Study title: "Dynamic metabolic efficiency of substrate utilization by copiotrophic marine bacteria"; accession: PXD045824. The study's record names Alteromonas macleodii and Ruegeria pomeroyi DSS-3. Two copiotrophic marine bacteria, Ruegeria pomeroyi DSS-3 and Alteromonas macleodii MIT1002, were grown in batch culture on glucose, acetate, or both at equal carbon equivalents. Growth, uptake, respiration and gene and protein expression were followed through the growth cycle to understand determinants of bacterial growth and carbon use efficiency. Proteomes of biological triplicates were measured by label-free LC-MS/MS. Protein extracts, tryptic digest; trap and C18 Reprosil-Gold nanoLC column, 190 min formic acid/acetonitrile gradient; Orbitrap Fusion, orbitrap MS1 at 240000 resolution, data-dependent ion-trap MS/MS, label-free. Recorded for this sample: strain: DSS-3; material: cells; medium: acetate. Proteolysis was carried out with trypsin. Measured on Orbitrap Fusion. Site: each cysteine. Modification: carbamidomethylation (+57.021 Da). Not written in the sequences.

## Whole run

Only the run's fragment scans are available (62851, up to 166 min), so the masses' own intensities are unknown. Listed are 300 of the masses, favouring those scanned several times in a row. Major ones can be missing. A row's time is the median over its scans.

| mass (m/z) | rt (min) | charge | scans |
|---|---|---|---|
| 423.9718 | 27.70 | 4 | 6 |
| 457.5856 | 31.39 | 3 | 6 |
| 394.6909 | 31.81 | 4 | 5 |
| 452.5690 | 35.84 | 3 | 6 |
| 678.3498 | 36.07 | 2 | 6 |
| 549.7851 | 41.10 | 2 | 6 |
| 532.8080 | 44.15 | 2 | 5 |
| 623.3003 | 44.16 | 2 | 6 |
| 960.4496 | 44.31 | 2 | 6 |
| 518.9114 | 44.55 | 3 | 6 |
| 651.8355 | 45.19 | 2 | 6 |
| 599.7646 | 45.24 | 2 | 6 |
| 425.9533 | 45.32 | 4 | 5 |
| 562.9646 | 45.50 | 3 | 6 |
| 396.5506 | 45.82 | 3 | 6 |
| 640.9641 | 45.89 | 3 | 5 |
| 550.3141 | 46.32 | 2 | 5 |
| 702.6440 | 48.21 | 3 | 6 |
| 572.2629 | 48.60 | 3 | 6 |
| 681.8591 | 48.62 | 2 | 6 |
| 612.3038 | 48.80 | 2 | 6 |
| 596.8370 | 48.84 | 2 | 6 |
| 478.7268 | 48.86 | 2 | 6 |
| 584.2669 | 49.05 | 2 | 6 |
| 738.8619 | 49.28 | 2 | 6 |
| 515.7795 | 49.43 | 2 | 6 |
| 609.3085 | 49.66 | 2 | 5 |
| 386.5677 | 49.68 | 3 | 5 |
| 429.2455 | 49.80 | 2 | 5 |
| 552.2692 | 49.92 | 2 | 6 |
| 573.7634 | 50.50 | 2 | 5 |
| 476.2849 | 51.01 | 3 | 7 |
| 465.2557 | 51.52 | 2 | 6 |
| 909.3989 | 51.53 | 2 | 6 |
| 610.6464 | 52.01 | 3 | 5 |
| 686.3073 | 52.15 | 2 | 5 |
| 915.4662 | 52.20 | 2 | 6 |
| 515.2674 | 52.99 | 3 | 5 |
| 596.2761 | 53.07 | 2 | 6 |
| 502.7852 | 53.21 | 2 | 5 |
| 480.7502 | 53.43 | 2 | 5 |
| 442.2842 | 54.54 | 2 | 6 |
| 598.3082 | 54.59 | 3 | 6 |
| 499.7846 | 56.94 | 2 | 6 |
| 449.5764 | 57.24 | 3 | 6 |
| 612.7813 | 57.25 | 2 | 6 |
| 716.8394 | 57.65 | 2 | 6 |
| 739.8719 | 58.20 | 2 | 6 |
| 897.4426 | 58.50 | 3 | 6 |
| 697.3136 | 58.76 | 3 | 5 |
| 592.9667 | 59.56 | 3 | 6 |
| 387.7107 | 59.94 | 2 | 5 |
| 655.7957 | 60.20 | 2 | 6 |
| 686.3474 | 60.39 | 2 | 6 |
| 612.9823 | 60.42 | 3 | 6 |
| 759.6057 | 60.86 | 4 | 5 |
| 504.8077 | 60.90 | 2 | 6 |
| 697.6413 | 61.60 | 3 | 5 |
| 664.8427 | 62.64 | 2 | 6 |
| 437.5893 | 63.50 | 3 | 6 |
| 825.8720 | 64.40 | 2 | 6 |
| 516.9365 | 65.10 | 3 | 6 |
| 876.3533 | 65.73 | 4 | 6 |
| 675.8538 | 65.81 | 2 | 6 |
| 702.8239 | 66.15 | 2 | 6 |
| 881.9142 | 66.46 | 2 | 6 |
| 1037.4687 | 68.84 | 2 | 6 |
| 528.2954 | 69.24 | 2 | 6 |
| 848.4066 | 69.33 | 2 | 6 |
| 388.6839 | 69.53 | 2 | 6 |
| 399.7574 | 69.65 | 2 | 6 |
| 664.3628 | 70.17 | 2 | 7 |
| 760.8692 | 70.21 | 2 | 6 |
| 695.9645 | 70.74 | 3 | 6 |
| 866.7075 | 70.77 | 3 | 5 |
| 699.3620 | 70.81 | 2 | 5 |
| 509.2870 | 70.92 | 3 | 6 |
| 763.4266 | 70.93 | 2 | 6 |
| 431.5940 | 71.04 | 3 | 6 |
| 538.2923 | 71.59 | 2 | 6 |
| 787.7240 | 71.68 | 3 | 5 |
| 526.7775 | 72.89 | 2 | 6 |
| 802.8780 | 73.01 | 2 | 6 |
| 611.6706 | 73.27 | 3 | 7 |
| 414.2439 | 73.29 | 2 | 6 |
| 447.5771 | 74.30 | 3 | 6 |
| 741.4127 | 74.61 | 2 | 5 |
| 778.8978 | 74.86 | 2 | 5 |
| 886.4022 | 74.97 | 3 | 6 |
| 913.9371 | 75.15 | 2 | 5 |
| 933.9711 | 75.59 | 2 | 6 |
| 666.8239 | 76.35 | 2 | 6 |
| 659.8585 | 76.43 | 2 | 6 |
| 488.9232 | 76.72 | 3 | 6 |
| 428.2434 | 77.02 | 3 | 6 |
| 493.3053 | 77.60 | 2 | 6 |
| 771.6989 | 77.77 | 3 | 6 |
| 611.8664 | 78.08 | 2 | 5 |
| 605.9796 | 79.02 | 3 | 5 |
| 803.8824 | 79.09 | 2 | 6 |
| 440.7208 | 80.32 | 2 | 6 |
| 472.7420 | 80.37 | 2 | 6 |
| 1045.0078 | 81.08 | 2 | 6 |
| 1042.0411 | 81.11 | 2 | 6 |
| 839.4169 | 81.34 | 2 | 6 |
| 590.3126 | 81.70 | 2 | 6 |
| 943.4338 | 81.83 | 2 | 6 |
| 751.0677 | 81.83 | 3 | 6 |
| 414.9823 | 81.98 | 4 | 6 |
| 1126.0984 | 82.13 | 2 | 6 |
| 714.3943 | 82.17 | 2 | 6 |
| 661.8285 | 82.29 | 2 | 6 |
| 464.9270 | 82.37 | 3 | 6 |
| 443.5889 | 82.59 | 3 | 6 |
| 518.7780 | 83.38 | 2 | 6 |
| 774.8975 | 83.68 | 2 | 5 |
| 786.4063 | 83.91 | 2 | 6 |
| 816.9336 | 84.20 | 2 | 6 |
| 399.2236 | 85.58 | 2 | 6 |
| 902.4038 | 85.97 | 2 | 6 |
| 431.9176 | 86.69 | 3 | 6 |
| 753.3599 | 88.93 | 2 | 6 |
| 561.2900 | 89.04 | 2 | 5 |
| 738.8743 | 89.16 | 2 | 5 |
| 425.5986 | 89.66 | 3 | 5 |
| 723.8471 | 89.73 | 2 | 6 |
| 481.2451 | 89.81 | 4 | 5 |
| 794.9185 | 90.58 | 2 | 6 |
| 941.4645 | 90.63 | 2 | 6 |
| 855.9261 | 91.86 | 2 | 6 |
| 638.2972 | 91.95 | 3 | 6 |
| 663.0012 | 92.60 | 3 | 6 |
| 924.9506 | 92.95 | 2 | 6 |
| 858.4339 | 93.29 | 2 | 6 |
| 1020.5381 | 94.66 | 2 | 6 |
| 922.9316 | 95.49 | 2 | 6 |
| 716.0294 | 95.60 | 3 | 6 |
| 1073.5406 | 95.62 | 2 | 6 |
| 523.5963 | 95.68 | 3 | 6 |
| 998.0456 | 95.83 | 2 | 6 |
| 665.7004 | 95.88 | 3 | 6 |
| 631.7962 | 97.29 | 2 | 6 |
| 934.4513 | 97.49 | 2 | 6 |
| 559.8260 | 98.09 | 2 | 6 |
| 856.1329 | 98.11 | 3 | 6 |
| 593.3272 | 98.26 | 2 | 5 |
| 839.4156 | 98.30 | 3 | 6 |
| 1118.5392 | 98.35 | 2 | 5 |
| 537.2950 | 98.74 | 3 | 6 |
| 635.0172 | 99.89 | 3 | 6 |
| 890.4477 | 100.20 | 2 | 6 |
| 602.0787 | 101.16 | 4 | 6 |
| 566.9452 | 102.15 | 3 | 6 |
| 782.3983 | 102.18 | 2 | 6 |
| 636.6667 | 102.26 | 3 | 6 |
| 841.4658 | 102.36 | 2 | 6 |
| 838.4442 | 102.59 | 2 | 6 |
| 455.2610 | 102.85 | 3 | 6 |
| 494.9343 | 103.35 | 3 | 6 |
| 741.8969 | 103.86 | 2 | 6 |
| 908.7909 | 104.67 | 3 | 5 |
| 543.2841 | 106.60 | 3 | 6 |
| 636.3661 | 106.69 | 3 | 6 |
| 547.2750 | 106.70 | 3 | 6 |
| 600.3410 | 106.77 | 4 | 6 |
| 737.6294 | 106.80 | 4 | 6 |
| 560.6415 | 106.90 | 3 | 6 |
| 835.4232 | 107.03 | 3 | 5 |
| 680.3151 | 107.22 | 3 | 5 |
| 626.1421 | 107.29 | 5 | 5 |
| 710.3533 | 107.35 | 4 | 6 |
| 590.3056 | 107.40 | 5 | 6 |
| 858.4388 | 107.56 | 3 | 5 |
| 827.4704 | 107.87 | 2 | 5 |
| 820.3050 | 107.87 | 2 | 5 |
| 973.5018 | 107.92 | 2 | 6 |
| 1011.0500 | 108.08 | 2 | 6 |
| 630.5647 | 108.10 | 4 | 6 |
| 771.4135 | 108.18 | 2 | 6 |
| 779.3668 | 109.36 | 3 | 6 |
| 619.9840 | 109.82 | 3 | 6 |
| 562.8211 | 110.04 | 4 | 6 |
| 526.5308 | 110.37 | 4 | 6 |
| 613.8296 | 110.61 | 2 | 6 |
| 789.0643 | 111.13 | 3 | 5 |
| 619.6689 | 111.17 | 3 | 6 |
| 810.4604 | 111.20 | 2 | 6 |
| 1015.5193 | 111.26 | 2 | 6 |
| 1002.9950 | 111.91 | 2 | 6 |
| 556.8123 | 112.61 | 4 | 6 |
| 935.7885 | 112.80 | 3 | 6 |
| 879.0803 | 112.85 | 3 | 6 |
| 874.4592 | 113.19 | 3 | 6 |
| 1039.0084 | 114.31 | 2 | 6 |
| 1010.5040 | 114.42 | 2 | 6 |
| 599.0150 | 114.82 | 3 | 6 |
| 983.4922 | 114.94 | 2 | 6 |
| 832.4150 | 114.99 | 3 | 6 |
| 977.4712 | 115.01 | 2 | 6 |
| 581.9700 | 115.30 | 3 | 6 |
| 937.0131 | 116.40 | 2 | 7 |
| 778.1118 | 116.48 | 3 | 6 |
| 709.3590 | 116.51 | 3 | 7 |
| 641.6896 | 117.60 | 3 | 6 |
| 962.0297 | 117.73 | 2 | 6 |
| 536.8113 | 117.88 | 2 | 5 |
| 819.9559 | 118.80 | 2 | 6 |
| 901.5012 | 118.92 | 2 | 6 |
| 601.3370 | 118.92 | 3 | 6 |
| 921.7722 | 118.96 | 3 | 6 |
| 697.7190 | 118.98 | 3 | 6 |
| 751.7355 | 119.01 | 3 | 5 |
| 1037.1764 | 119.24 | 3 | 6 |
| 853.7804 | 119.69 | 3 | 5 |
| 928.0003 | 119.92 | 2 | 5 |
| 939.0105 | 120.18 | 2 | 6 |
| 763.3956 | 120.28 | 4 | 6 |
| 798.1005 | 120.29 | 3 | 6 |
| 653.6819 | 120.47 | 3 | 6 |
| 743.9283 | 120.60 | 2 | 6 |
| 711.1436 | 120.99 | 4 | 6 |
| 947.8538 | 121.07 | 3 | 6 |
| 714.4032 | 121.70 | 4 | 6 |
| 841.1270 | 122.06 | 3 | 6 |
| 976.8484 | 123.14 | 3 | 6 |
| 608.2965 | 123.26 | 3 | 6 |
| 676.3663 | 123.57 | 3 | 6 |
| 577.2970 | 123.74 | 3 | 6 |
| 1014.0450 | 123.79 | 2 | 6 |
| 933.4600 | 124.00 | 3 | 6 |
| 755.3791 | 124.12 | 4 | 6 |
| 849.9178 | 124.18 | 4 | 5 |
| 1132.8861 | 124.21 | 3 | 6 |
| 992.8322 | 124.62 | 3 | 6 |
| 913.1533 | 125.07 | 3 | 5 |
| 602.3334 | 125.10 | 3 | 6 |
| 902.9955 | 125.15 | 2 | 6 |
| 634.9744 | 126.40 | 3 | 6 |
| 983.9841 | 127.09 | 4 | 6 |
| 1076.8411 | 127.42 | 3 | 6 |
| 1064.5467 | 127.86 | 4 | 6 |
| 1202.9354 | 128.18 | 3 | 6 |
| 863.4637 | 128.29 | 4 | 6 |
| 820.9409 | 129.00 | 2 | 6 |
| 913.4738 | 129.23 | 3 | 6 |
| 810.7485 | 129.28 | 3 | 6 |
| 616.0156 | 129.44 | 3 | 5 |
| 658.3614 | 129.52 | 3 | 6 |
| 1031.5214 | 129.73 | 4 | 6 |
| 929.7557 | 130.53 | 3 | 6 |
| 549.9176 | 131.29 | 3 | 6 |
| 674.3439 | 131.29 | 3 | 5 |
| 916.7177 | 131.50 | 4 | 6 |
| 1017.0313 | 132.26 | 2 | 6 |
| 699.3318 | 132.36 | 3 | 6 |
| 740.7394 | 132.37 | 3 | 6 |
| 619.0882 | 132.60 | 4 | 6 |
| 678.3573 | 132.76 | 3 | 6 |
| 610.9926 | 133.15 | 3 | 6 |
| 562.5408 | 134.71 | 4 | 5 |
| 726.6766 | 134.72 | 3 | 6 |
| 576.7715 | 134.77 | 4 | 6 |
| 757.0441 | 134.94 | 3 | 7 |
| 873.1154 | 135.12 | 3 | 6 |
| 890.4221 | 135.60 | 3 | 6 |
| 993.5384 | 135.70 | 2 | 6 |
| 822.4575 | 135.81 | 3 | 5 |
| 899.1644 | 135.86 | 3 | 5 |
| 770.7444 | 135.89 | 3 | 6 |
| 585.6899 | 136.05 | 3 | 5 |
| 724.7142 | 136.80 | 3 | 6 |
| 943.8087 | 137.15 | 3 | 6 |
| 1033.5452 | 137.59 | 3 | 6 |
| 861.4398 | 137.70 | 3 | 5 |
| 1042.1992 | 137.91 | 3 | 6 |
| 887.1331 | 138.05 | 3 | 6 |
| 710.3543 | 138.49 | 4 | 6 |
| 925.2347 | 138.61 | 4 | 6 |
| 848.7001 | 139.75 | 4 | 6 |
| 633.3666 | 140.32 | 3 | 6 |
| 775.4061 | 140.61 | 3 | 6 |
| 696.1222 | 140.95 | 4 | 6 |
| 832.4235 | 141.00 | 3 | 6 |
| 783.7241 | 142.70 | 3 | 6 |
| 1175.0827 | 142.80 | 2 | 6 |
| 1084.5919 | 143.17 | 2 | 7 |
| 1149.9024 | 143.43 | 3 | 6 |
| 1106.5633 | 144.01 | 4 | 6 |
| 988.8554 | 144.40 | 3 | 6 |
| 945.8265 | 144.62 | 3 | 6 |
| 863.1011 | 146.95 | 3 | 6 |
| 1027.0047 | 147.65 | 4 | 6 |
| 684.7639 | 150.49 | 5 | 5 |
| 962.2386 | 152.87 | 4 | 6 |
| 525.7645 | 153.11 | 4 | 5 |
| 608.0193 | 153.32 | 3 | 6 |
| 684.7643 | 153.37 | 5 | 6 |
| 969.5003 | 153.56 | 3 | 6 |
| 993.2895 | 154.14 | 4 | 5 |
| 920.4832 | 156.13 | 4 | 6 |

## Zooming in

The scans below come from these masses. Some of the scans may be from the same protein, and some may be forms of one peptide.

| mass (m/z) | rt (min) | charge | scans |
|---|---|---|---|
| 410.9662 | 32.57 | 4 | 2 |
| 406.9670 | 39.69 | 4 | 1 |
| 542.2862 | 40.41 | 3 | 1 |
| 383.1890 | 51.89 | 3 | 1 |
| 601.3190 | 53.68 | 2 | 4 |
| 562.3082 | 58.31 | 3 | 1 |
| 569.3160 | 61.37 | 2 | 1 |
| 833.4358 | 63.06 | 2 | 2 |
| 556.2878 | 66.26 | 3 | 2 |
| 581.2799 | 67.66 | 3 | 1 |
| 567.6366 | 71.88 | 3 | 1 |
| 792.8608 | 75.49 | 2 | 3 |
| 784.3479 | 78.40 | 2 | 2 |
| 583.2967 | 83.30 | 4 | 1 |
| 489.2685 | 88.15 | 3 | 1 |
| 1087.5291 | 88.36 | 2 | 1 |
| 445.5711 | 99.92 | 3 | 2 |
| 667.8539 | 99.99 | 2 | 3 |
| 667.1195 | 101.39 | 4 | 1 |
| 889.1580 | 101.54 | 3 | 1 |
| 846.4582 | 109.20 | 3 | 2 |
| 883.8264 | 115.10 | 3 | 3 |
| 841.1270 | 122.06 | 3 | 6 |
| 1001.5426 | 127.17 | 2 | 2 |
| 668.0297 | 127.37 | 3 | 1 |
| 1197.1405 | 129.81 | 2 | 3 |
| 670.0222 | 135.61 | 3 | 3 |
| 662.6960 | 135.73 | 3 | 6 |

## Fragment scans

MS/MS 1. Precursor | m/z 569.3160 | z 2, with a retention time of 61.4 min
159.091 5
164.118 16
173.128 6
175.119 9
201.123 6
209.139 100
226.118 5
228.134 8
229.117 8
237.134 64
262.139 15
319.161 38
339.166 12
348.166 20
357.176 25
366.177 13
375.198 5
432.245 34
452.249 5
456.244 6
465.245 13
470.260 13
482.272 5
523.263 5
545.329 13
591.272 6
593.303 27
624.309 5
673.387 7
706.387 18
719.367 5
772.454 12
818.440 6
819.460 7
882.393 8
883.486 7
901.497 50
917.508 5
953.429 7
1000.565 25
Best match: HVEVQILGDK
Probability correct: 99%
From: Pyruvate carboxylase (pyc, Q5LU87)
Ions assigned: 262.139 is y2+; 319.161 is y3+; 432.245 is y4+; 545.329 is y5+; 673.387 is y6+; 772.454 is y7+; 901.497 is y8+; 1000.565 is y9+; 237.134 is b2+; 366.177 is b3+; 465.245 is b4+; 593.303 is b5+; 706.387 is b6+; 883.486 is y8-H2O+; 348.166 is b3-H2O+; 209.139 is a2+; 228.134 is internal-VQ; 229.117 is internal-VE; 339.166 is internal-EVQ-H2O; 357.176 is internal-EVQ; 456.244 is internal-VEVQ; 470.260 is internal-EVQI
Probable second peptide in the scan: VTTQNLEVVKTDAER, charge 3, m/z 568.30; its peaks: 175.119 is y1+; 201.123 is b2+; 375.198 is y3+; 591.272 is y5+; 719.367 is y6+; 818.440 is y7+; 917.508 is y8+

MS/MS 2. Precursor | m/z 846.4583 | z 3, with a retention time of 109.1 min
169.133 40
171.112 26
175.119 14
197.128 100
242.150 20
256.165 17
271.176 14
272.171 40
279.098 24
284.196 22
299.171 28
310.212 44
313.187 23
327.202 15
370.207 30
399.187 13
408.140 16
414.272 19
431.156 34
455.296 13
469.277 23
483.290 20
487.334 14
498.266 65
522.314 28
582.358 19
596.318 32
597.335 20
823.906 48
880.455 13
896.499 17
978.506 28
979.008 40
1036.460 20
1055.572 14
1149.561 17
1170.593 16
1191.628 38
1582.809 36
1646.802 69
Best match: VAIAAGVPVIPATEVLGDDM[+15.9949]DAIRK
Probability correct: 90%
From: Pyruvate carboxylase (pyc, Q5LU87)
Ions assigned: 487.334 is y4+; 1036.460 is y9+; 1149.561 is y10+; 1646.802 is y15+; 823.906 is y15++; 880.455 is y16++; 978.506 is y18++; 171.112 is b2+; 284.196 is b3+; 483.290 is b6+; 582.358 is b7+; 1582.809 is y15-CH4SO+; 455.296 is a6+; 256.165 is internal-AIA; 299.171 is internal-AAGV; 310.212 is internal-PVI; 313.187 is internal-IAAG; 327.202 is internal-AIAA; 399.187 is internal-PATE; 979.008 is y18++ isotope

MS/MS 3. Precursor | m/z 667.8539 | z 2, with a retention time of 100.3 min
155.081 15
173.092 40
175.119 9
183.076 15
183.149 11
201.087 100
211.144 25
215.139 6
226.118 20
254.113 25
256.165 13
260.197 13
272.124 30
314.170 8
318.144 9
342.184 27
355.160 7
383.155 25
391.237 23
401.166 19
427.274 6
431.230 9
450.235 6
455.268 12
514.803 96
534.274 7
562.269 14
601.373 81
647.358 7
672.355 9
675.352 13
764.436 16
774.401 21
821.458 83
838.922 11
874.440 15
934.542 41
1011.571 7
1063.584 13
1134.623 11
Best match: EAAEIGYPLMLK
Probability correct: 99%
From: Pyruvate carboxylase (pyc, Q5LU87)
Ions assigned: 260.197 is y2+; 391.237 is y3+; 601.373 is y5+; 764.436 is y6+; 821.458 is y7+; 934.542 is y8+; 1063.584 is y9+; 1134.623 is y10+; 201.087 is b2+; 272.124 is b3+; 401.166 is b4+; 183.076 is b2-H2O+; 254.113 is b3-H2O+; 383.155 is b4-H2O+; 173.092 is a2+; 183.149 is internal-PL-CO; 211.144 is internal-PL; 314.170 is internal-AEI; 318.144 is internal-GYP; 342.184 is internal-PLM; 431.230 is internal-IGYP; 455.268 is internal-PLML

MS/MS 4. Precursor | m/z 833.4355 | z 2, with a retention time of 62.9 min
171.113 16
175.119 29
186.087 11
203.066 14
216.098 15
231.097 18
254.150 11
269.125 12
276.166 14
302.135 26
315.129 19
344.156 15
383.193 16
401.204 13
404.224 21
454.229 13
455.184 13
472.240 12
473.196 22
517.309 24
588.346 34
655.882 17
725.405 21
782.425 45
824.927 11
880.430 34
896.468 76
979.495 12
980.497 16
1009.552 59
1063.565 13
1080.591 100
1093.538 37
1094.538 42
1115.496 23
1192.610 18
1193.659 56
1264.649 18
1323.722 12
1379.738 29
Best match: ASQGEIALNGHALQTR
Probability correct: 99%
From: Pyruvate carboxylase (pyc, Q5LU87)
Ions assigned: 175.119 is y1+; 276.166 is y2+; 404.224 is y3+; 517.309 is y4+; 588.346 is y5+; 725.405 is y6+; 782.425 is y7+; 896.468 is y8+; 1009.552 is y9+; 1080.591 is y10+; 1379.738 is y13+; 344.156 is b4+; 473.196 is b5+; 1063.565 is y10-NH3+; 269.125 is b3-H2O+; 455.184 is b5-H2O+; 824.927 is prec-NH3++; 186.087 is internal-QG; 216.098 is internal-SQ; 315.129 is internal-QGE
Probable second peptide in the scan: AVTEAVNVTNQAYQR, charge 2, m/z 832.43; its peaks: 171.113 is b2+; 401.204 is b4+; 472.240 is b5+; 880.430 is y7+; 979.495 is y8+; 1093.538 is y9+; 1192.610 is y10+

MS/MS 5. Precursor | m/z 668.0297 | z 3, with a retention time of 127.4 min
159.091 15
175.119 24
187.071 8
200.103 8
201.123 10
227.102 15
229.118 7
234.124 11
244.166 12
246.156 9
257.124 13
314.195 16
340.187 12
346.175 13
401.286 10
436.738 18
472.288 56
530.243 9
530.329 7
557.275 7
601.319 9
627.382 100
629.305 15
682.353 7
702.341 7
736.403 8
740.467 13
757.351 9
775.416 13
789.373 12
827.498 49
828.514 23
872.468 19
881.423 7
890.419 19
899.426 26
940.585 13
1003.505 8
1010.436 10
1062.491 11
Best match: IGEGM[+15.9949]GPVAAYLSIPEIIR
Probability correct: 99%
From: Pyruvate carboxylase (pyc, Q5LU87)
Ions assigned: 175.119 is y1+; 401.286 is y3+; 530.329 is y4+; 627.382 is y5+; 314.195 is y5++; 740.467 is y6+; 827.498 is y7+; 940.585 is y8+; 757.351 is b8+; 899.426 is b10+; 1062.491 is b11+; 881.423 is b10-H2O+; 187.071 is internal-GE; 201.123 is internal-LS; 227.102 is internal-PE; 340.187 is internal-IPE

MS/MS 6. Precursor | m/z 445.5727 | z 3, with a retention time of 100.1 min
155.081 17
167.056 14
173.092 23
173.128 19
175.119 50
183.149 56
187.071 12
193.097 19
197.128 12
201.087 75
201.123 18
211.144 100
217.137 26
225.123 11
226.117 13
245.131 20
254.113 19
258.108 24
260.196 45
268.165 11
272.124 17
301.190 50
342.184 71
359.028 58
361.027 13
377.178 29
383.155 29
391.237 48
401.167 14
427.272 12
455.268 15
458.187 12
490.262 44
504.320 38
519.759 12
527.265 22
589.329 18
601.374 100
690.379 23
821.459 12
The same neutral mass as scan 3, at another charge and at about the same time. Recurring here: scan 3's b2+, b3+, b4+, y2+, y3+, y5+ and y7+.
Best match: EAAEIGYPLMLK
Probability correct: 99%
From: Pyruvate carboxylase (pyc, Q5LU87)
Ions assigned: 260.196 is y2+; 391.237 is y3+; 504.320 is y4+; 601.374 is y5+; 301.190 is y5++; 821.459 is y7+; 201.087 is b2+; 272.124 is b3+; 401.167 is b4+; 254.113 is b3-H2O+; 383.155 is b4-H2O+; 173.092 is a2+; 342.184 is internal-PLM; 455.268 is internal-PLML

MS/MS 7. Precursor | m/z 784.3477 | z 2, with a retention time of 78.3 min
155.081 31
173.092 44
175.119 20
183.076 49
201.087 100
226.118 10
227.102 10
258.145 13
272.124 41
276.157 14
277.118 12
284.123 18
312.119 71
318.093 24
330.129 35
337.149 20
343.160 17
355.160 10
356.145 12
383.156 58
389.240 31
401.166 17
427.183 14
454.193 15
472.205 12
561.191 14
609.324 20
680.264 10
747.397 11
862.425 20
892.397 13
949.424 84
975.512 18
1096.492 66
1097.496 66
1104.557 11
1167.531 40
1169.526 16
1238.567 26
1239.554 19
Best match: EAEAAFGN[-17.0265]GEGYLEK
Probability correct: 70%
From: Pyruvate carboxylase (pyc, Q5LU87), if the peptide is right
Ions assigned: 276.157 is y2+; 389.240 is y3+; 609.324 is y5+; 892.397 is y8+; 949.424 is y9+; 1096.492 is y10+; 1167.531 is y11+; 1238.567 is y12+; 201.087 is b2+; 330.129 is b3+; 401.166 is b4+; 472.205 is b5+; 258.145 is y2-H2O+; 183.076 is b2-H2O+; 312.119 is b3-H2O+; 383.156 is b4-H2O+; 454.193 is b5-H2O+; 173.092 is a2+; 272.124 is internal-AEA; 343.160 is internal-AEAA; 1097.496 is y10+ isotope

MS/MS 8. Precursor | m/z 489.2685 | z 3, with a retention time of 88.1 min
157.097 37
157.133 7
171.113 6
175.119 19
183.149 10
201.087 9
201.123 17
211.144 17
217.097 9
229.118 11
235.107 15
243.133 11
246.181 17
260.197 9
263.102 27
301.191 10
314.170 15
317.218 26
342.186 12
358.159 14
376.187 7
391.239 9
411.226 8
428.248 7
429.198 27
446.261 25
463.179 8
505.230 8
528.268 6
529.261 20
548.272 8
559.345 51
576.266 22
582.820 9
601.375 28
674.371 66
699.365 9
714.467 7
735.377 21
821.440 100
Best match: KEAAEIGYPLMLK picked at isotope +3
Probability correct: 70%
From: Pyruvate carboxylase (pyc, Q5LU87), if the peptide is right
Ions assigned: 260.197 is y2+; 391.239 is y3+; 601.375 is y5+; 301.191 is y5++; 529.261 is b5+; 699.365 is b7+

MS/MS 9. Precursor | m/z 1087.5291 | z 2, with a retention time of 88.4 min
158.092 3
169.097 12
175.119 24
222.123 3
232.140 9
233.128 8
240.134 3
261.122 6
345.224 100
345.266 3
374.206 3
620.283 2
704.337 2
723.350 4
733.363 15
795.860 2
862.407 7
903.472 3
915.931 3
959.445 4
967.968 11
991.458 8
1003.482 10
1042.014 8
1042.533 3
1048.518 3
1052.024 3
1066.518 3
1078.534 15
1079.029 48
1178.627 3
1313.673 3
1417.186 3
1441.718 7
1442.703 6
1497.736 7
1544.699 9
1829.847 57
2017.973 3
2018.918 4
Best match: APAPYLSQAQREELCDLGR
Probability correct: 90%
From: Pyruvate carboxylase (pyc, Q5LU87)
Ions assigned: 175.119 is y1+; 232.140 is y2+; 345.224 is y3+; 620.283 is y5+; 733.363 is y6+; 862.407 is y7+; 991.458 is y8+; 967.968 is y16++; 1003.482 is y17++; 1052.024 is y18++; 169.097 is b2+; 240.134 is b3+; 1441.718 is b13+; 1829.847 is b16+; 158.092 is y1-NH3+; 1544.699 is y13-NH3+; 222.123 is b3-H2O+; 1078.534 is prec-H2O++; 1079.029 is prec-NH3++; 233.128 is internal-PY-CO; 261.122 is internal-PY; 374.206 is internal-PYL

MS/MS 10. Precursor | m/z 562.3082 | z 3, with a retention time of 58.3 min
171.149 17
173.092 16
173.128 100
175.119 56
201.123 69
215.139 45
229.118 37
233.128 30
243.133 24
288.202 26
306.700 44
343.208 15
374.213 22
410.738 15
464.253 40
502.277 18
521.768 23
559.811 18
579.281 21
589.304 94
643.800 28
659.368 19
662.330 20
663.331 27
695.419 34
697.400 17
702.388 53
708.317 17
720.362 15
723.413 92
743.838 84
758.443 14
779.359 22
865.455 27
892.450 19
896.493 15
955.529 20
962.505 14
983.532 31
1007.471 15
Best match: VVERAPAPYLSQAQR
Probability correct: 99%
From: Pyruvate carboxylase (pyc, Q5LU87)
Ions assigned: 175.119 is y1+; 374.213 is y3+; 502.277 is y4+; 589.304 is y5+; 702.388 is y6+; 865.455 is y7+; 962.505 is y8+; 723.413 is b7+; 410.738 is b8++; 983.532 is b9+; 171.149 is a2+; 695.419 is a7+; 955.529 is a9+

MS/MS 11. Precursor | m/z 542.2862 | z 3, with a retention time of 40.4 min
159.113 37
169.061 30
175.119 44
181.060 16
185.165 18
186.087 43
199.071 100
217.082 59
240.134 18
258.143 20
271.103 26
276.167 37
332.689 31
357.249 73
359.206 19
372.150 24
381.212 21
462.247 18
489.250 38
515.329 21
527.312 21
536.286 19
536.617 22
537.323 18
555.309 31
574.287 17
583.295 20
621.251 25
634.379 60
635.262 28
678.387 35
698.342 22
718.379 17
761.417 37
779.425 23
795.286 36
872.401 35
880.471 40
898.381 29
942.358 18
Best match: GMRPIHSEKELAEK
Probability correct: 60%
From: Pyruvate carboxylase (pyc, Q5LU87), if the peptide is right
Ions assigned: 359.206 is y6++; 555.309 is b5+; 583.295 is b10++; 258.143 is y2-H2O+; 574.287 is b10-H2O++; 527.312 is a5+; 536.286 is prec-H2O+++; 536.617 is prec-NH3+++

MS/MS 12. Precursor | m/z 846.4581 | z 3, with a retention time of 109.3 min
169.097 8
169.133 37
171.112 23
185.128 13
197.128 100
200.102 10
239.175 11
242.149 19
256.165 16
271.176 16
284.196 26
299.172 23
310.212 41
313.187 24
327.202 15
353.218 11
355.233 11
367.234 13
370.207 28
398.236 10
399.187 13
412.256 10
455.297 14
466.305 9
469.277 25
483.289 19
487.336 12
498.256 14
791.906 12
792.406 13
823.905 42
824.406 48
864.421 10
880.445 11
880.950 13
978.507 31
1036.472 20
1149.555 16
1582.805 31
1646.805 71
Same precursor as scan 2 and at about the same time. Recurring here: scan 2's b6+, y4+, y9+, y10+, y15+, y15++, y16++ and y18++.
Best match: VAIAAGVPVIPATEVLGDDM[+15.9949]DAIRK
Probability correct: 90%
From: Pyruvate carboxylase (pyc, Q5LU87)
Ions assigned: 487.336 is y4+; 864.421 is y7+; 1036.472 is y9+; 1149.555 is y10+; 1646.805 is y15+; 823.905 is y15++; 880.445 is y16++; 978.507 is y18++; 171.112 is b2+; 284.196 is b3+; 355.233 is b4+; 483.289 is b6+; 1582.805 is y15-CH4SO+; 791.906 is y15-CH4SO++; 455.297 is a6+; 200.102 is internal-AAG; 256.165 is internal-AIA; 299.172 is internal-AAGV; 310.212 is internal-PVI; 313.187 is internal-IAAG; 327.202 is internal-AIAA; 353.218 is internal-GVPV; 399.187 is internal-PATE; 498.256 is internal-PATEV; 792.406 is y15-CH4SO++ isotope; 824.406 is y15++ isotope; 880.950 is y16++ isotope

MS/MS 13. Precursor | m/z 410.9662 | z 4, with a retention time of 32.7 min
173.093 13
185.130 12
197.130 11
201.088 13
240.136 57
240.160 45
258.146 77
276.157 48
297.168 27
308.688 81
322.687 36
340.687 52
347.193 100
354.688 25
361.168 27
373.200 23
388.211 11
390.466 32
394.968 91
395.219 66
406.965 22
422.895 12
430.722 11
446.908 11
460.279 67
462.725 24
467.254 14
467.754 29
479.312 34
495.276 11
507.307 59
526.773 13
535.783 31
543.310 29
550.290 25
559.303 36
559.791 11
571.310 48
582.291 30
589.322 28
Best match: GM[+15.9949]RPIHSEKELAEK
Probability correct: 99%
From: Pyruvate carboxylase (pyc, Q5LU87)
Ions assigned: 276.157 is y2+; 347.193 is y3+; 460.279 is y4+; 589.322 is y5+; 467.254 is y8++; 535.783 is y9++; 395.219 is y10+++; 361.168 is b3+; 571.310 is b5+; 354.688 is b6++; 462.725 is b8++; 526.773 is b9++; 258.146 is y2-H2O+; 297.168 is b3-CH4SO+; 507.307 is b5-CH4SO+; 582.291 is b10-H2O++; 543.310 is a5+; 394.968 is prec-CH4SO++++; 173.093 is internal-AE-CO; 185.130 is internal-LA; 201.088 is internal-AE

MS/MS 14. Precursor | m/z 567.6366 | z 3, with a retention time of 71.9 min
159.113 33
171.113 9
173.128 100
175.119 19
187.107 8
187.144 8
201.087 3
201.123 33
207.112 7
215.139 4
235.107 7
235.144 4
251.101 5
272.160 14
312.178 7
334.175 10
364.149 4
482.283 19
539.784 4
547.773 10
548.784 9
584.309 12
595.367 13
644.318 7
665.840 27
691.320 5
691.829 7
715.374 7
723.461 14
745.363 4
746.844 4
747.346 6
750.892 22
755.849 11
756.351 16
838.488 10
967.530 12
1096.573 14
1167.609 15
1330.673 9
Best match: TVAVYAEEDKLGLHR
Probability correct: 99%
From: Pyruvate carboxylase (pyc, Q5LU87)
Ions assigned: 175.119 is y1+; 312.178 is y2+; 482.283 is y4+; 595.367 is y5+; 723.461 is y6+; 838.488 is y7+; 967.530 is y8+; 1096.573 is y9+; 1167.609 is y10+; 584.309 is y10++; 1330.673 is y11+; 665.840 is y11++; 715.374 is y12++; 750.892 is y13++; 201.123 is b2+; 272.160 is b3+; 539.784 is y9-H2O++; 173.128 is a2+; 171.113 is internal-VA; 201.087 is internal-AE; 207.112 is internal-YA-CO; 235.107 is internal-YA; 334.175 is internal-AVY; 364.149 is internal-YAE

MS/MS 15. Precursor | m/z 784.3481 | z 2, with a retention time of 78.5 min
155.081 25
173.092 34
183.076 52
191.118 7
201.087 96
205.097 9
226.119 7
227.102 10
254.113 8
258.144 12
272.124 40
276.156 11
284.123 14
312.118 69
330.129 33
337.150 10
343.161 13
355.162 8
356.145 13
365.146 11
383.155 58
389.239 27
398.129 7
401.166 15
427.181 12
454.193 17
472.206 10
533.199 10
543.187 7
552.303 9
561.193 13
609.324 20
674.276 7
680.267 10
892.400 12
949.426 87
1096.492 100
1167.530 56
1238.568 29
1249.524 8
Best match: EAEAAFGN[-17.0265]GEGYLEK
Probability correct: 70%
From: Pyruvate carboxylase (pyc, Q5LU87), if the peptide is right
Ions assigned: 276.156 is y2+; 389.239 is y3+; 552.303 is y4+; 609.324 is y5+; 892.400 is y8+; 949.426 is y9+; 1096.492 is y10+; 1167.530 is y11+; 1238.568 is y12+; 201.087 is b2+; 330.129 is b3+; 401.166 is b4+; 472.206 is b5+; 258.144 is y2-H2O+; 183.076 is b2-H2O+; 312.118 is b3-H2O+; 383.155 is b4-H2O+; 454.193 is b5-H2O+; 173.092 is a2+; 205.097 is internal-FG; 254.113 is internal-AEA-H2O; 272.124 is internal-AEA; 343.161 is internal-AEAA

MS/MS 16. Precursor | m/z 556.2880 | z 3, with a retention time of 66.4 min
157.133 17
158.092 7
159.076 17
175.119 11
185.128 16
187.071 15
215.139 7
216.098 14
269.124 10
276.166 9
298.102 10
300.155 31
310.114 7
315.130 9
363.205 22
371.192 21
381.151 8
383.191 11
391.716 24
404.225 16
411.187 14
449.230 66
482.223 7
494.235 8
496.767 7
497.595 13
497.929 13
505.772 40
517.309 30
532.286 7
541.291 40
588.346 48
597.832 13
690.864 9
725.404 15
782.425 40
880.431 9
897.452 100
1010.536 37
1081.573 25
Against scan 4, this peptide measures about 0.99 Da heavier. Shared peaks include that scan's y1+, y2+, y3+, y4+, y5+, y6+ and y7+. Moved by the same mass: that scan's y8+ to 897.452, y9+ to 1010.536, y10+ to 1081.573.
Best match: ASQGEIALN[+0.9840]GHALQTR
Probability correct: 99%
From: Pyruvate carboxylase (pyc, Q5LU87)
Ions assigned: 175.119 is y1+; 276.166 is y2+; 404.225 is y3+; 517.309 is y4+; 588.346 is y5+; 725.404 is y6+; 363.205 is y6++; 782.425 is y7+; 391.716 is y7++; 897.452 is y8+; 449.230 is y8++; 1010.536 is y9+; 505.772 is y9++; 1081.573 is y10+; 541.291 is y10++; 597.832 is y11++; 690.864 is y13++; 159.076 is b2+; 158.092 is y1-NH3+; 880.431 is y8-NH3+; 496.767 is y9-H2O++; 532.286 is y10-H2O++; 269.124 is b3-H2O+; 157.133 is internal-IA-CO; 185.128 is internal-IA; 187.071 is internal-GE; 216.098 is internal-SQ; 300.155 is internal-GEI; 310.114 is internal-N[+0.9840]GH; 315.130 is internal-QGE; 371.192 is internal-GEIA; 381.151 is internal-N[+0.9840]GHA

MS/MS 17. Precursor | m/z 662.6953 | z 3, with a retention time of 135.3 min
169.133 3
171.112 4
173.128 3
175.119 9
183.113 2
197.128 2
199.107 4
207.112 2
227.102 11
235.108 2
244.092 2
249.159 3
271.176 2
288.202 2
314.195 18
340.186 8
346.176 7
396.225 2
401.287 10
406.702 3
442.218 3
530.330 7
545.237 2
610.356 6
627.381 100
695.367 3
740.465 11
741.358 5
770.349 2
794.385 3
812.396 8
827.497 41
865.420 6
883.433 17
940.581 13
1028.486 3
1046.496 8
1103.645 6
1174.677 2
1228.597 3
Compared with scan 5, this peptide measures about 16.00 Da lighter. Recurring here: scan 5's y1+, y3+, y4+, y5+, y5++, y6+, y7+ and y8+. Moved by the same mass: scan 5's b8+ to 741.358, b10+ to 883.433, b11+ to 1046.496.
Best match: IGEGMGPVAAYLSIPEIIR
Probability correct: 99%
From: Pyruvate carboxylase (pyc, Q5LU87)
Ions assigned: 175.119 is y1+; 288.202 is y2+; 401.287 is y3+; 530.330 is y4+; 627.381 is y5+; 314.195 is y5++; 740.465 is y6+; 827.497 is y7+; 940.581 is y8+; 1103.645 is y9+; 1174.677 is y10+; 171.112 is b2+; 545.237 is b6+; 741.358 is b8+; 812.396 is b9+; 883.433 is b10+; 1046.496 is b11+; 271.176 is y2-NH3+; 610.356 is y5-NH3+; 794.385 is b9-H2O+; 865.420 is b10-H2O+; 1028.486 is b11-H2O+; 1228.597 is b13-H2O+; 169.133 is internal-PV-CO; 197.128 is internal-PV; 199.107 is internal-PE-CO; 207.112 is internal-AY-CO; 227.102 is internal-PE; 235.108 is internal-AY; 244.092 is internal-GEG; 340.186 is internal-IPE

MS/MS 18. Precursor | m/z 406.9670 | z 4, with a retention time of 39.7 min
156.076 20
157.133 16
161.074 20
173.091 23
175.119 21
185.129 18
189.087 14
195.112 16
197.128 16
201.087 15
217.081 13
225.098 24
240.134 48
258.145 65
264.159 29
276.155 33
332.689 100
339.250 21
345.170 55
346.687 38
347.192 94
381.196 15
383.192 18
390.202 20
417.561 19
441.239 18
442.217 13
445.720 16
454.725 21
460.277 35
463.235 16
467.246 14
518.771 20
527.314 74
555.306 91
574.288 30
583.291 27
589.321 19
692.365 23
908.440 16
Against scan 13, this peptide measures about 16.00 Da lighter. The peaks in common include scan 13's y2+, y3+, y4+, y5+ and y8++. Shifted by that mass, divided by the ion's charge: that scan's b3+ to 345.170, b5+ to 555.306, b6++ to 346.687, b8++ to 454.725, b9++ to 518.771.
Best match: GMRPIHSEKELAEK
Probability correct: 99%
From: Pyruvate carboxylase (pyc, Q5LU87)
Ions assigned: 276.155 is y2+; 347.192 is y3+; 460.277 is y4+; 589.321 is y5+; 467.246 is y8++; 345.170 is b3+; 173.091 is b3++; 555.306 is b5+; 692.365 is b6+; 346.687 is b6++; 390.202 is b7++; 908.440 is b8+; 454.725 is b8++; 518.771 is b9++; 583.291 is b10++; 258.145 is y2-H2O+; 381.196 is b7-H2O++; 445.720 is b8-H2O++; 574.288 is b10-H2O++; 161.074 is a2+; 527.314 is a5+; 157.133 is internal-LA-CO; 185.129 is internal-LA; 189.087 is internal-SE-CO; 201.087 is internal-AE; 217.081 is internal-SE; 225.098 is internal-HS

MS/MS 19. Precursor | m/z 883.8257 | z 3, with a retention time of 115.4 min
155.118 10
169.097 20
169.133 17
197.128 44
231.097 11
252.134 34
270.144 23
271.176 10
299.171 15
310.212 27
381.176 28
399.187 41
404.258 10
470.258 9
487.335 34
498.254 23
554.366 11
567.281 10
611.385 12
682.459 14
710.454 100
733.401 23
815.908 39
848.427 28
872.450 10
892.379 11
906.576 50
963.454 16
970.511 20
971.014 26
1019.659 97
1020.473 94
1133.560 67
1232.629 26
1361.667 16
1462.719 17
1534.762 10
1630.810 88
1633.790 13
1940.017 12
Best match: KVAIAAGVPVIPATEVLGDDMDAIRK
Probability correct: 99%
From: Pyruvate carboxylase (pyc, Q5LU87)
Ions assigned: 487.335 is y4+; 733.401 is y6+; 848.427 is y7+; 963.454 is y8+; 1020.473 is y9+; 1133.560 is y10+; 567.281 is y10++; 1232.629 is y11+; 1361.667 is y12+; 1462.719 is y13+; 1630.810 is y15+; 815.908 is y15++; 872.450 is y16++; 1940.017 is y18+; 970.511 is y18++; 554.366 is b6+; 611.385 is b7+; 710.454 is b8+; 404.258 is b9++; 906.576 is b10+; 1019.659 is b11+; 682.459 is a8+; 169.097 is internal-PA; 169.133 is internal-VP-CO; 197.128 is internal-VP; 231.097 is internal-TE; 252.134 is internal-PAT-H2O; 270.144 is internal-PAT; 299.171 is internal-AAGV; 310.212 is internal-PVI; 399.187 is internal-PATE; 498.254 is internal-PATEV; 971.014 is y18++ isotope

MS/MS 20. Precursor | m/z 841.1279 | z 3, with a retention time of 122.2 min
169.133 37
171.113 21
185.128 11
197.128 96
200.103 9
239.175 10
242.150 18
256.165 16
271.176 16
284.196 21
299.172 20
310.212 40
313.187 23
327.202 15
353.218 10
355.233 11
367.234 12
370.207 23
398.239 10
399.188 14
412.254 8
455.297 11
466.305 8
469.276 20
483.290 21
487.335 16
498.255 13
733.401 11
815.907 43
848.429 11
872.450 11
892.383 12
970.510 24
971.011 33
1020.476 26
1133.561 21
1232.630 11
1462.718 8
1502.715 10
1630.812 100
Relative to scan 12, the neutral mass is about 15.99 Da lighter. Shared peaks include that scan's b2+, b3+, b4+, b6+ and y4+. Moved by the same mass, divided by the ion's charge: that scan's y7+ to 848.429, y9+ to 1020.476, y10+ to 1133.561, y15+ to 1630.812, y15++ to 815.907.
Best match: VAIAAGVPVIPATEVLGDDMDAIRK
Probability correct: 99%
From: Pyruvate carboxylase (pyc, Q5LU87)
Ions assigned: 487.335 is y4+; 733.401 is y6+; 848.429 is y7+; 1020.476 is y9+; 1133.561 is y10+; 1232.630 is y11+; 1462.718 is y13+; 1630.812 is y15+; 815.907 is y15++; 872.450 is y16++; 970.510 is y18++; 171.113 is b2+; 284.196 is b3+; 355.233 is b4+; 483.290 is b6+; 455.297 is a6+; 169.133 is internal-VP-CO; 185.128 is internal-AI; 197.128 is internal-VP; 200.103 is internal-AAG; 256.165 is internal-AIA; 299.172 is internal-AAGV; 310.212 is internal-PVI; 313.187 is internal-IAAG; 327.202 is internal-AIAA; 353.218 is internal-GVPV; 399.188 is internal-PATE; 498.255 is internal-PATEV; 971.011 is y18++ isotope

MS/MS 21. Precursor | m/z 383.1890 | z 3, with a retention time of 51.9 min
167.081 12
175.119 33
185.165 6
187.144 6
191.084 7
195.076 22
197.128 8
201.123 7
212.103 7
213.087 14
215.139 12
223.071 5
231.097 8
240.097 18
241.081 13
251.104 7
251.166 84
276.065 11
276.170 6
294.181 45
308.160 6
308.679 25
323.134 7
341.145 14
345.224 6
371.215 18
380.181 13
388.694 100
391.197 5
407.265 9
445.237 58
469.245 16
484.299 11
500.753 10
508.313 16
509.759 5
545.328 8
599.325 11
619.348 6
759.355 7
Best match: EELCDLGRR
Probability correct: 99%
From: Pyruvate carboxylase (pyc, Q5LU87)
Ions assigned: 175.119 is y1+; 251.166 is y4++; 308.679 is y5++; 388.694 is y6++; 445.237 is y7++; 509.759 is y8++; 371.215 is y3-NH3+; 484.299 is y4-NH3+; 599.325 is y5-NH3+; 759.355 is y6-NH3+; 380.181 is y6-NH3++; 500.753 is y8-H2O++; 241.081 is b2-H2O+; 231.097 is a2+; 276.065 is internal-CD

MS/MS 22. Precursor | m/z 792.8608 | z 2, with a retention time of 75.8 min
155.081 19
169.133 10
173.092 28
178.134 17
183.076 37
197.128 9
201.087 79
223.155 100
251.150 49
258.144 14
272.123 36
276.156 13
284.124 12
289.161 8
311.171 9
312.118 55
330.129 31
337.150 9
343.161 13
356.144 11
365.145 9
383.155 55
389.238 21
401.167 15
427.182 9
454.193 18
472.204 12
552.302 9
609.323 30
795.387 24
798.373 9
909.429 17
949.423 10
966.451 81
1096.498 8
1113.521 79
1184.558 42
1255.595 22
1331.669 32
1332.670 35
Best match: EAEAAFGNGEGYLEK
Probability correct: 99%
From: Pyruvate carboxylase (pyc, Q5LU87)
Ions assigned: 276.156 is y2+; 389.238 is y3+; 552.302 is y4+; 609.323 is y5+; 795.387 is y7+; 909.429 is y8+; 966.451 is y9+; 1113.521 is y10+; 1184.558 is y11+; 1255.595 is y12+; 201.087 is b2+; 330.129 is b3+; 401.167 is b4+; 472.204 is b5+; 258.144 is y2-H2O+; 949.423 is y9-NH3+; 1096.498 is y10-NH3+; 183.076 is b2-H2O+; 312.118 is b3-H2O+; 383.155 is b4-H2O+; 454.193 is b5-H2O+; 173.092 is a2+; 272.123 is internal-AEA; 343.161 is internal-AEAA

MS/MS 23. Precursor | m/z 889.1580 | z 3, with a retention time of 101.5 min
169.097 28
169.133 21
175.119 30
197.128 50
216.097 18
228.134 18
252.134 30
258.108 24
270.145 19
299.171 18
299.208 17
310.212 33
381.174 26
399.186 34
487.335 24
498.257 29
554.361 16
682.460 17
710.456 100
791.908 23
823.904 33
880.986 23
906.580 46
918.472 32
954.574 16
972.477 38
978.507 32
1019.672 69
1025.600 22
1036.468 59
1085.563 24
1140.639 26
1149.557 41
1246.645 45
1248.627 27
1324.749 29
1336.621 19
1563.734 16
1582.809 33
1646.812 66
Relative to scan 19, this peptide measures about 16.00 Da heavier. Shared peaks include that scan's b6+, b8+, b10+, b11+ and y4+. Shifted by that mass, divided by the ion's charge: scan 19's y9+ to 1036.468, y10+ to 1149.557, y11+ to 1248.627, y15+ to 1646.812, y15++ to 823.904.
Best match: KVAIAAGVPVIPATEVLGDDM[+15.9949]DAIRK
Probability correct: 90%
From: Pyruvate carboxylase (pyc, Q5LU87)
Ions assigned: 487.335 is y4+; 1036.468 is y9+; 1149.557 is y10+; 1248.627 is y11+; 1646.812 is y15+; 823.904 is y15++; 978.507 is y18++; 299.208 is b3+; 554.361 is b6+; 710.456 is b8+; 906.580 is b10+; 1019.672 is b11+; 972.477 is y9-CH4SO+; 1085.563 is y10-CH4SO+; 1582.809 is y15-CH4SO+; 791.908 is y15-CH4SO++; 682.460 is a8+; 169.097 is internal-PA; 169.133 is internal-VP-CO; 197.128 is internal-VP; 228.134 is internal-AGV; 252.134 is internal-PAT-H2O; 270.145 is internal-PAT; 299.171 is internal-AAGV; 310.212 is internal-PVI; 399.186 is internal-PATE; 498.257 is internal-PATEV

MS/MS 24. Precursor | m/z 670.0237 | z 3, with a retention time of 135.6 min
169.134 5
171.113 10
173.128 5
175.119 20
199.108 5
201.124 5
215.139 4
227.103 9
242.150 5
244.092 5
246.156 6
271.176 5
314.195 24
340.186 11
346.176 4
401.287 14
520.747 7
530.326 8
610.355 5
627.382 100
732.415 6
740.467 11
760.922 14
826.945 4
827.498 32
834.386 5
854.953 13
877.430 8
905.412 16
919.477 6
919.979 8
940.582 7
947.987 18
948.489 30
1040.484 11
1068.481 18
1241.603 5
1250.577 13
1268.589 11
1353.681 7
Best match: no confident match

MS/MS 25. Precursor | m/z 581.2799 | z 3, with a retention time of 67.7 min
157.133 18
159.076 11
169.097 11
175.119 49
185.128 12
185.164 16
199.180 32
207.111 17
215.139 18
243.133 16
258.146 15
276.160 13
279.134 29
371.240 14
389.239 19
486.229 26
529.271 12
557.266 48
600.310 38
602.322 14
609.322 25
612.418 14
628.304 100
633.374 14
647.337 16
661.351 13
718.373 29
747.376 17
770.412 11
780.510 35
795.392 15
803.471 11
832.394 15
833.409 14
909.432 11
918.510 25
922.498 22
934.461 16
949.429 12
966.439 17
Best match: REAEAAFGNGEGYLEK picked at isotope +1
Probability correct: 99%
From: Pyruvate carboxylase (pyc, Q5LU87)
Ions assigned: 276.160 is y2+; 389.239 is y3+; 609.322 is y5+; 795.392 is y7+; 909.432 is y8+; 966.439 is y9+; 486.229 is b4+; 557.266 is b5+; 279.134 is b5++; 628.304 is b6+; 832.394 is b8+; 258.146 is y2-H2O+; 949.429 is y9-NH3+; 529.271 is a5+; 600.310 is a6+; 215.139 is internal-LE-CO; 243.133 is internal-LE

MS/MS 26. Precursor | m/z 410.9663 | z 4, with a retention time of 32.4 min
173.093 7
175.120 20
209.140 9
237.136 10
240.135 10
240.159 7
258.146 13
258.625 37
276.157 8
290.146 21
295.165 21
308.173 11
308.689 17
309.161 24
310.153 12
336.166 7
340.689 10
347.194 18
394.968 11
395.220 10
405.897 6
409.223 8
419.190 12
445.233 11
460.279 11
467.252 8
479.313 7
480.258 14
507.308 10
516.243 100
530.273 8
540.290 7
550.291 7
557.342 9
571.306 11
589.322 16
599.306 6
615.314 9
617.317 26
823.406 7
The same precursor as scan 13 and at about the same time. Shared peaks include scan 13's b5+, y2+, y3+, y4+, y5+, y8++ and y10+++.
Best match: GM[+15.9949]RPIHSEKELAEK
Probability correct: 99%
From: Pyruvate carboxylase (pyc, Q5LU87)
Ions assigned: 276.157 is y2+; 347.194 is y3+; 460.279 is y4+; 589.322 is y5+; 295.165 is y5++; 467.252 is y8++; 395.220 is y10+++; 571.306 is b5+; 258.146 is y2-H2O+; 507.308 is b5-CH4SO+; 394.968 is prec-CH4SO++++
Probable second peptide in the scan: TAHVAHVPEDR, charge 3, m/z 411.21; its peaks: 173.093 is b2+; 175.120 is y1+; 290.146 is y2+; 310.153 is b3+; 409.223 is b4+; 419.190 is y3+; 480.258 is b5+; 516.243 is y4+; 615.314 is y5+; 617.317 is b6+; 823.406 is y7+

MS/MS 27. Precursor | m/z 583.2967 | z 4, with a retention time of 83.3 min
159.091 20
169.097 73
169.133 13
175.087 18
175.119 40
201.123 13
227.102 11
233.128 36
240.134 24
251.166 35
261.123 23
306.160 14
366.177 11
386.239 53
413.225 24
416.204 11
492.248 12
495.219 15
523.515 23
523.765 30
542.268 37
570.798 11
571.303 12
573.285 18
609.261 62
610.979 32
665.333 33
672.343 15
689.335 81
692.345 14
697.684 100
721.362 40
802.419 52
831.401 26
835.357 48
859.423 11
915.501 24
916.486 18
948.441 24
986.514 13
Against scan 9, the neutral mass is about 156.11 Da heavier. The peaks in common include that scan's b2+, b3+ and y1+.
Best match: APAPYLSQAQREELCDLGRR
Probability correct: 90%
From: Pyruvate carboxylase (pyc, Q5LU87)
Ions assigned: 175.119 is y1+; 251.166 is y4++; 859.423 is y14++; 573.285 is y14+++; 610.979 is y15+++; 665.333 is y16+++; 697.684 is y17+++; 523.515 is y17++++; 169.097 is b2+; 240.134 is b3+; 721.362 is b13++; 492.248 is internal-YLSQ; 523.765 is y17++++ isotope
Probable second peptide in the scan: DIHENPEILFETHR, charge 3, m/z 583.96; its peaks: 366.177 is b3+; 413.225 is y3+; 495.219 is b4+; 542.268 is y4+; 609.261 is b5+; 689.335 is y5+; 802.419 is y6+; 835.357 is b7+; 915.501 is y7+; 948.441 is b8+

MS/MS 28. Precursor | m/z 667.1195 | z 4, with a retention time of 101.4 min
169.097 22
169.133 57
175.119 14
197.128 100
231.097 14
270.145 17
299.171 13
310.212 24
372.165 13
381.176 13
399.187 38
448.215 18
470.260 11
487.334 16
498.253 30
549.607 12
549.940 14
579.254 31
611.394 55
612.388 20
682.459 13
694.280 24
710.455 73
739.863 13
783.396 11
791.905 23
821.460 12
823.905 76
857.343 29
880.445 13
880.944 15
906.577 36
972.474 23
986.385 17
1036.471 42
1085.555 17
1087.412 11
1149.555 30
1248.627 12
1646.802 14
Same neutral mass as scan 23, in a different charge state and at about the same time. Recurring here: that scan's b8+, b10+, y4+, y9+, y10+, y11+, y15+ and y15++.
Best match: KVAIAAGVPVIPATEVLGDDM[+15.9949]DAIRK
Probability correct: 90%
From: Pyruvate carboxylase (pyc, Q5LU87)
Ions assigned: 487.334 is y4+; 1036.471 is y9+; 1149.555 is y10+; 1248.627 is y11+; 739.863 is y13++; 1646.802 is y15+; 823.905 is y15++; 549.607 is y15+++; 880.445 is y16++; 710.455 is b8+; 906.577 is b10+; 972.474 is y9-CH4SO+; 1085.555 is y10-CH4SO+; 791.905 is y15-CH4SO++; 682.459 is a8+; 270.145 is internal-PAT; 299.171 is internal-AAGV; 310.212 is internal-PVI; 399.187 is internal-PATE; 498.253 is internal-PATEV; 549.940 is y15+++ isotope; 880.944 is y16++ isotope

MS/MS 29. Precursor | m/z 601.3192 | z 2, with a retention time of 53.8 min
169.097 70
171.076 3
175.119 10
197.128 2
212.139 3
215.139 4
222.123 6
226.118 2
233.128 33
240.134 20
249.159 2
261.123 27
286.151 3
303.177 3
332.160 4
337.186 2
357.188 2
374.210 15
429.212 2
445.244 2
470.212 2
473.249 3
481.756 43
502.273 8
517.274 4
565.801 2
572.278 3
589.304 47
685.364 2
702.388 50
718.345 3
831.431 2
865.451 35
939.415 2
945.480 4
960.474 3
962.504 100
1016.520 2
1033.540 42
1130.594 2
Relative to scan 10, this peptide measures about 483.28 Da lighter. Shared peaks include scan 10's y1+, y3+, y4+, y5+, y6+, y7+ and y8+. Moved by the same mass: that scan's b7+ to 240.134 (b3+ here).
Best match: APAPYLSQAQR
Probability correct: 99%
From: Pyruvate carboxylase (pyc, Q5LU87)
Ions assigned: 175.119 is y1+; 303.177 is y2+; 374.210 is y3+; 502.273 is y4+; 589.304 is y5+; 702.388 is y6+; 865.451 is y7+; 962.504 is y8+; 481.756 is y8++; 1033.540 is y9+; 517.274 is y9++; 1130.594 is y10+; 565.801 is y10++; 169.097 is b2+; 240.134 is b3+; 337.186 is b4+; 286.151 is y2-NH3+; 357.188 is y3-NH3+; 572.278 is y5-NH3+; 685.364 is y6-NH3+; 945.480 is y8-NH3+; 1016.520 is y9-NH3+; 222.123 is b3-H2O+; 212.139 is a3+; 233.128 is internal-PY-CO; 261.123 is internal-PY; 332.160 is internal-APY; 429.212 is internal-PAPY; 445.244 is internal-APYL

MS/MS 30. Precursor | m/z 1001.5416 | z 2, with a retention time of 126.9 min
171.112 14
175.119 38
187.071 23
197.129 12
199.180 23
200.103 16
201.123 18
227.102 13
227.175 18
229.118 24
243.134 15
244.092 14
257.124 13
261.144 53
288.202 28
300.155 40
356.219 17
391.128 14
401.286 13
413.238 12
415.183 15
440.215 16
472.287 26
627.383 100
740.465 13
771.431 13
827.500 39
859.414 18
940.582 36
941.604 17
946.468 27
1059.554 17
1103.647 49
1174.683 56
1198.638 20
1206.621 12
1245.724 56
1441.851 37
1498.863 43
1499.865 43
Same neutral mass as scan 5, at another charge and at about the same time. Shared peaks include that scan's y1+, y3+, y5+, y6+, y7+ and y8+.
Best match: IGEGM[+15.9949]GPVAAYLSIPEIIR
Probability correct: 99%
From: Pyruvate carboxylase (pyc, Q5LU87)
Ions assigned: 175.119 is y1+; 288.202 is y2+; 401.286 is y3+; 627.383 is y5+; 740.465 is y6+; 827.500 is y7+; 940.582 is y8+; 1103.647 is y9+; 1174.683 is y10+; 1245.724 is y11+; 1441.851 is y13+; 1498.863 is y14+; 171.112 is b2+; 300.155 is b3+; 440.215 is b5-CH4SO+; 187.071 is internal-GE; 197.129 is internal-PV; 199.180 is internal-II-CO; 201.123 is internal-LS; 227.102 is internal-PE; 227.175 is internal-II; 243.134 is internal-EI; 244.092 is internal-GEG; 356.219 is internal-EII; 391.128 is internal-GEGM[+15.9949]; 1499.865 is y14+ isotope

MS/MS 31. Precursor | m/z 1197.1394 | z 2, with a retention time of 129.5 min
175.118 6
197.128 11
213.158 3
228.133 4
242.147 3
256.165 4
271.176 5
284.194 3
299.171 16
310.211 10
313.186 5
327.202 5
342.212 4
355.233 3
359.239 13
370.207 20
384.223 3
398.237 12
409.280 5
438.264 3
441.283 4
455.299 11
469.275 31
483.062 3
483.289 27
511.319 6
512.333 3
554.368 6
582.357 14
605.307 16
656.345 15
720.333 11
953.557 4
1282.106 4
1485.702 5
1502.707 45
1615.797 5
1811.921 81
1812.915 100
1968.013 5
Against scan 20, the neutral mass is about 128.10 Da lighter. Recurring here: that scan's b3+, b4+ and b6+. Shifted by that mass: that scan's y4+ to 359.239 (y3+ here), y6+ to 605.307 (y5+ here), y7+ to 720.333 (y6+ here), y15+ to 1502.707 (y14+ here).
Best match: VAIAAGVPVIPATEVLGDDMDAIR
Probability correct: 90%
From: Pyruvate carboxylase (pyc, Q5LU87)
Ions assigned: 175.118 is y1+; 359.239 is y3+; 605.307 is y5+; 720.333 is y6+; 1502.707 is y14+; 1615.797 is y15+; 1811.921 is y17+; 1968.013 is y19+; 284.194 is b3+; 355.233 is b4+; 483.289 is b6+; 582.357 is b7+; 271.176 is y2-NH3+; 342.212 is y3-NH3+; 1485.702 is y14-NH3+; 455.299 is a6+; 554.368 is a7+; 197.128 is internal-VP; 213.158 is internal-VI; 228.133 is internal-AGV; 256.165 is internal-AIA; 299.171 is internal-AAGV; 310.211 is internal-PVI; 313.186 is internal-IAAG; 327.202 is internal-AIAA; 409.280 is internal-VPVI; 1812.915 is y17+ isotope

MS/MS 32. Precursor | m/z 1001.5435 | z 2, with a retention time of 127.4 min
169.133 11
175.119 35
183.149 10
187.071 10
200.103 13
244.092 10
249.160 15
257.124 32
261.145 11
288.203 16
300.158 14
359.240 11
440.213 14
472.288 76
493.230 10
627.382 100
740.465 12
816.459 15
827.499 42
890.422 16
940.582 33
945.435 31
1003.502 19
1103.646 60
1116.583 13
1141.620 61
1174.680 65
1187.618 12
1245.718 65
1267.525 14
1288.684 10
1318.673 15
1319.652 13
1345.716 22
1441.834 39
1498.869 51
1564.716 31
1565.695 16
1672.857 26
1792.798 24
Same precursor as scan 30 and at about the same time. The peaks in common include that scan's y6+, y7+, y8+, y9+, y10+, y11+, y13+ and y14+.
Best match: IGEGM[+15.9949]GPVAAYLSIPEIIR
Probability correct: 90%
From: Pyruvate carboxylase (pyc, Q5LU87)
Ions assigned: 175.119 is y1+; 288.203 is y2+; 627.382 is y5+; 740.465 is y6+; 827.499 is y7+; 940.582 is y8+; 1103.646 is y9+; 1174.680 is y10+; 1245.718 is y11+; 1441.834 is y13+; 1498.869 is y14+; 300.158 is b3+; 440.213 is b5-CH4SO+; 187.071 is internal-GE; 244.092 is internal-GEG
Probable second peptide in the scan: AQGAPSGLMALLTSDDPSLR, charge 2, m/z 1000.51; its peaks: 200.103 is b2+; 257.124 is b3+; 472.288 is y4+; 890.422 is y8+; 1003.502 is y9+; 1116.583 is y10+; 1187.618 is y11+; 1318.673 is y12+; 1672.857 is y16+

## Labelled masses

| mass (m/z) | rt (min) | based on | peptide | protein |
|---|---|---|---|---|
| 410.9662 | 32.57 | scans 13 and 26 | GM[+15.9949]RPIHSEKELAEK | pyc |
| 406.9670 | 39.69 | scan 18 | GMRPIHSEKELAEK | pyc |
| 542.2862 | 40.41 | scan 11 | GMRPIHSEKELAEK (uncertain) | pyc, if the peptide is right |
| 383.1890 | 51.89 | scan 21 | EELCDLGRR | pyc |
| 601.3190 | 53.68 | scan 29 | APAPYLSQAQR | pyc |
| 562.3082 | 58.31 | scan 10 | VVERAPAPYLSQAQR | pyc |
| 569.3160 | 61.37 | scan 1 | HVEVQILGDK | pyc |
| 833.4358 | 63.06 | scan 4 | ASQGEIALNGHALQTR | pyc |
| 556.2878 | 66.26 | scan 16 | ASQGEIALN[+0.9840]GHALQTR | pyc |
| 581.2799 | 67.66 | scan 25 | REAEAAFGNGEGYLEK picked at isotope +1 | pyc |
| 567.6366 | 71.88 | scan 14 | TVAVYAEEDKLGLHR | pyc |
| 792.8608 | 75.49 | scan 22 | EAEAAFGNGEGYLEK | pyc |
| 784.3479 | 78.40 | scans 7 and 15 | EAEAAFGN[-17.0265]GEGYLEK (uncertain) | pyc, if the peptide is right |
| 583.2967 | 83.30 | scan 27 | APAPYLSQAQREELCDLGRR | pyc |
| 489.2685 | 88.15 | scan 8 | KEAAEIGYPLMLK picked at isotope +3 (uncertain) | pyc, if the peptide is right |
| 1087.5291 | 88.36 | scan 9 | APAPYLSQAQREELCDLGR | pyc |
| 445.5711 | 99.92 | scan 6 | EAAEIGYPLMLK | pyc |
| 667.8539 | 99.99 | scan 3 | EAAEIGYPLMLK | pyc |
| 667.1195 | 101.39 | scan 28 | KVAIAAGVPVIPATEVLGDDM[+15.9949]DAIRK | pyc |
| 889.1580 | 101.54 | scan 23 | KVAIAAGVPVIPATEVLGDDM[+15.9949]DAIRK | pyc |
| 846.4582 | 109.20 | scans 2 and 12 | VAIAAGVPVIPATEVLGDDM[+15.9949]DAIRK | pyc |
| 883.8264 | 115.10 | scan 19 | KVAIAAGVPVIPATEVLGDDMDAIRK | pyc |
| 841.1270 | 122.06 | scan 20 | VAIAAGVPVIPATEVLGDDMDAIRK | pyc |
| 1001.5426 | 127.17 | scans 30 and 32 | IGEGM[+15.9949]GPVAAYLSIPEIIR | pyc |
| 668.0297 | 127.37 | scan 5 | IGEGM[+15.9949]GPVAAYLSIPEIIR | pyc |
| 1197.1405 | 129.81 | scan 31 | VAIAAGVPVIPATEVLGDDMDAIR | pyc |
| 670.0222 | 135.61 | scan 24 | unknown | - |
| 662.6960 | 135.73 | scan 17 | IGEGMGPVAAYLSIPEIIR | pyc |

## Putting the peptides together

- Scans 1, 2, 3, 4, 5, 6, 9, 10, 12, 13, 14, 16, 17, 18, 19, 20, 21, 22, 23, 25, 26, 27, 28, 29, 30, 31 and 32: 16 peptides of Pyruvate carboxylase (pyc, Q5LU87). These scans cover residues 30-44, 53-71, 124-161, 170-183, 189-204, 211-220, 241-264 and 332-347 of its 1145 residues. Scans 7, 8, 11 and 15 may belong here too.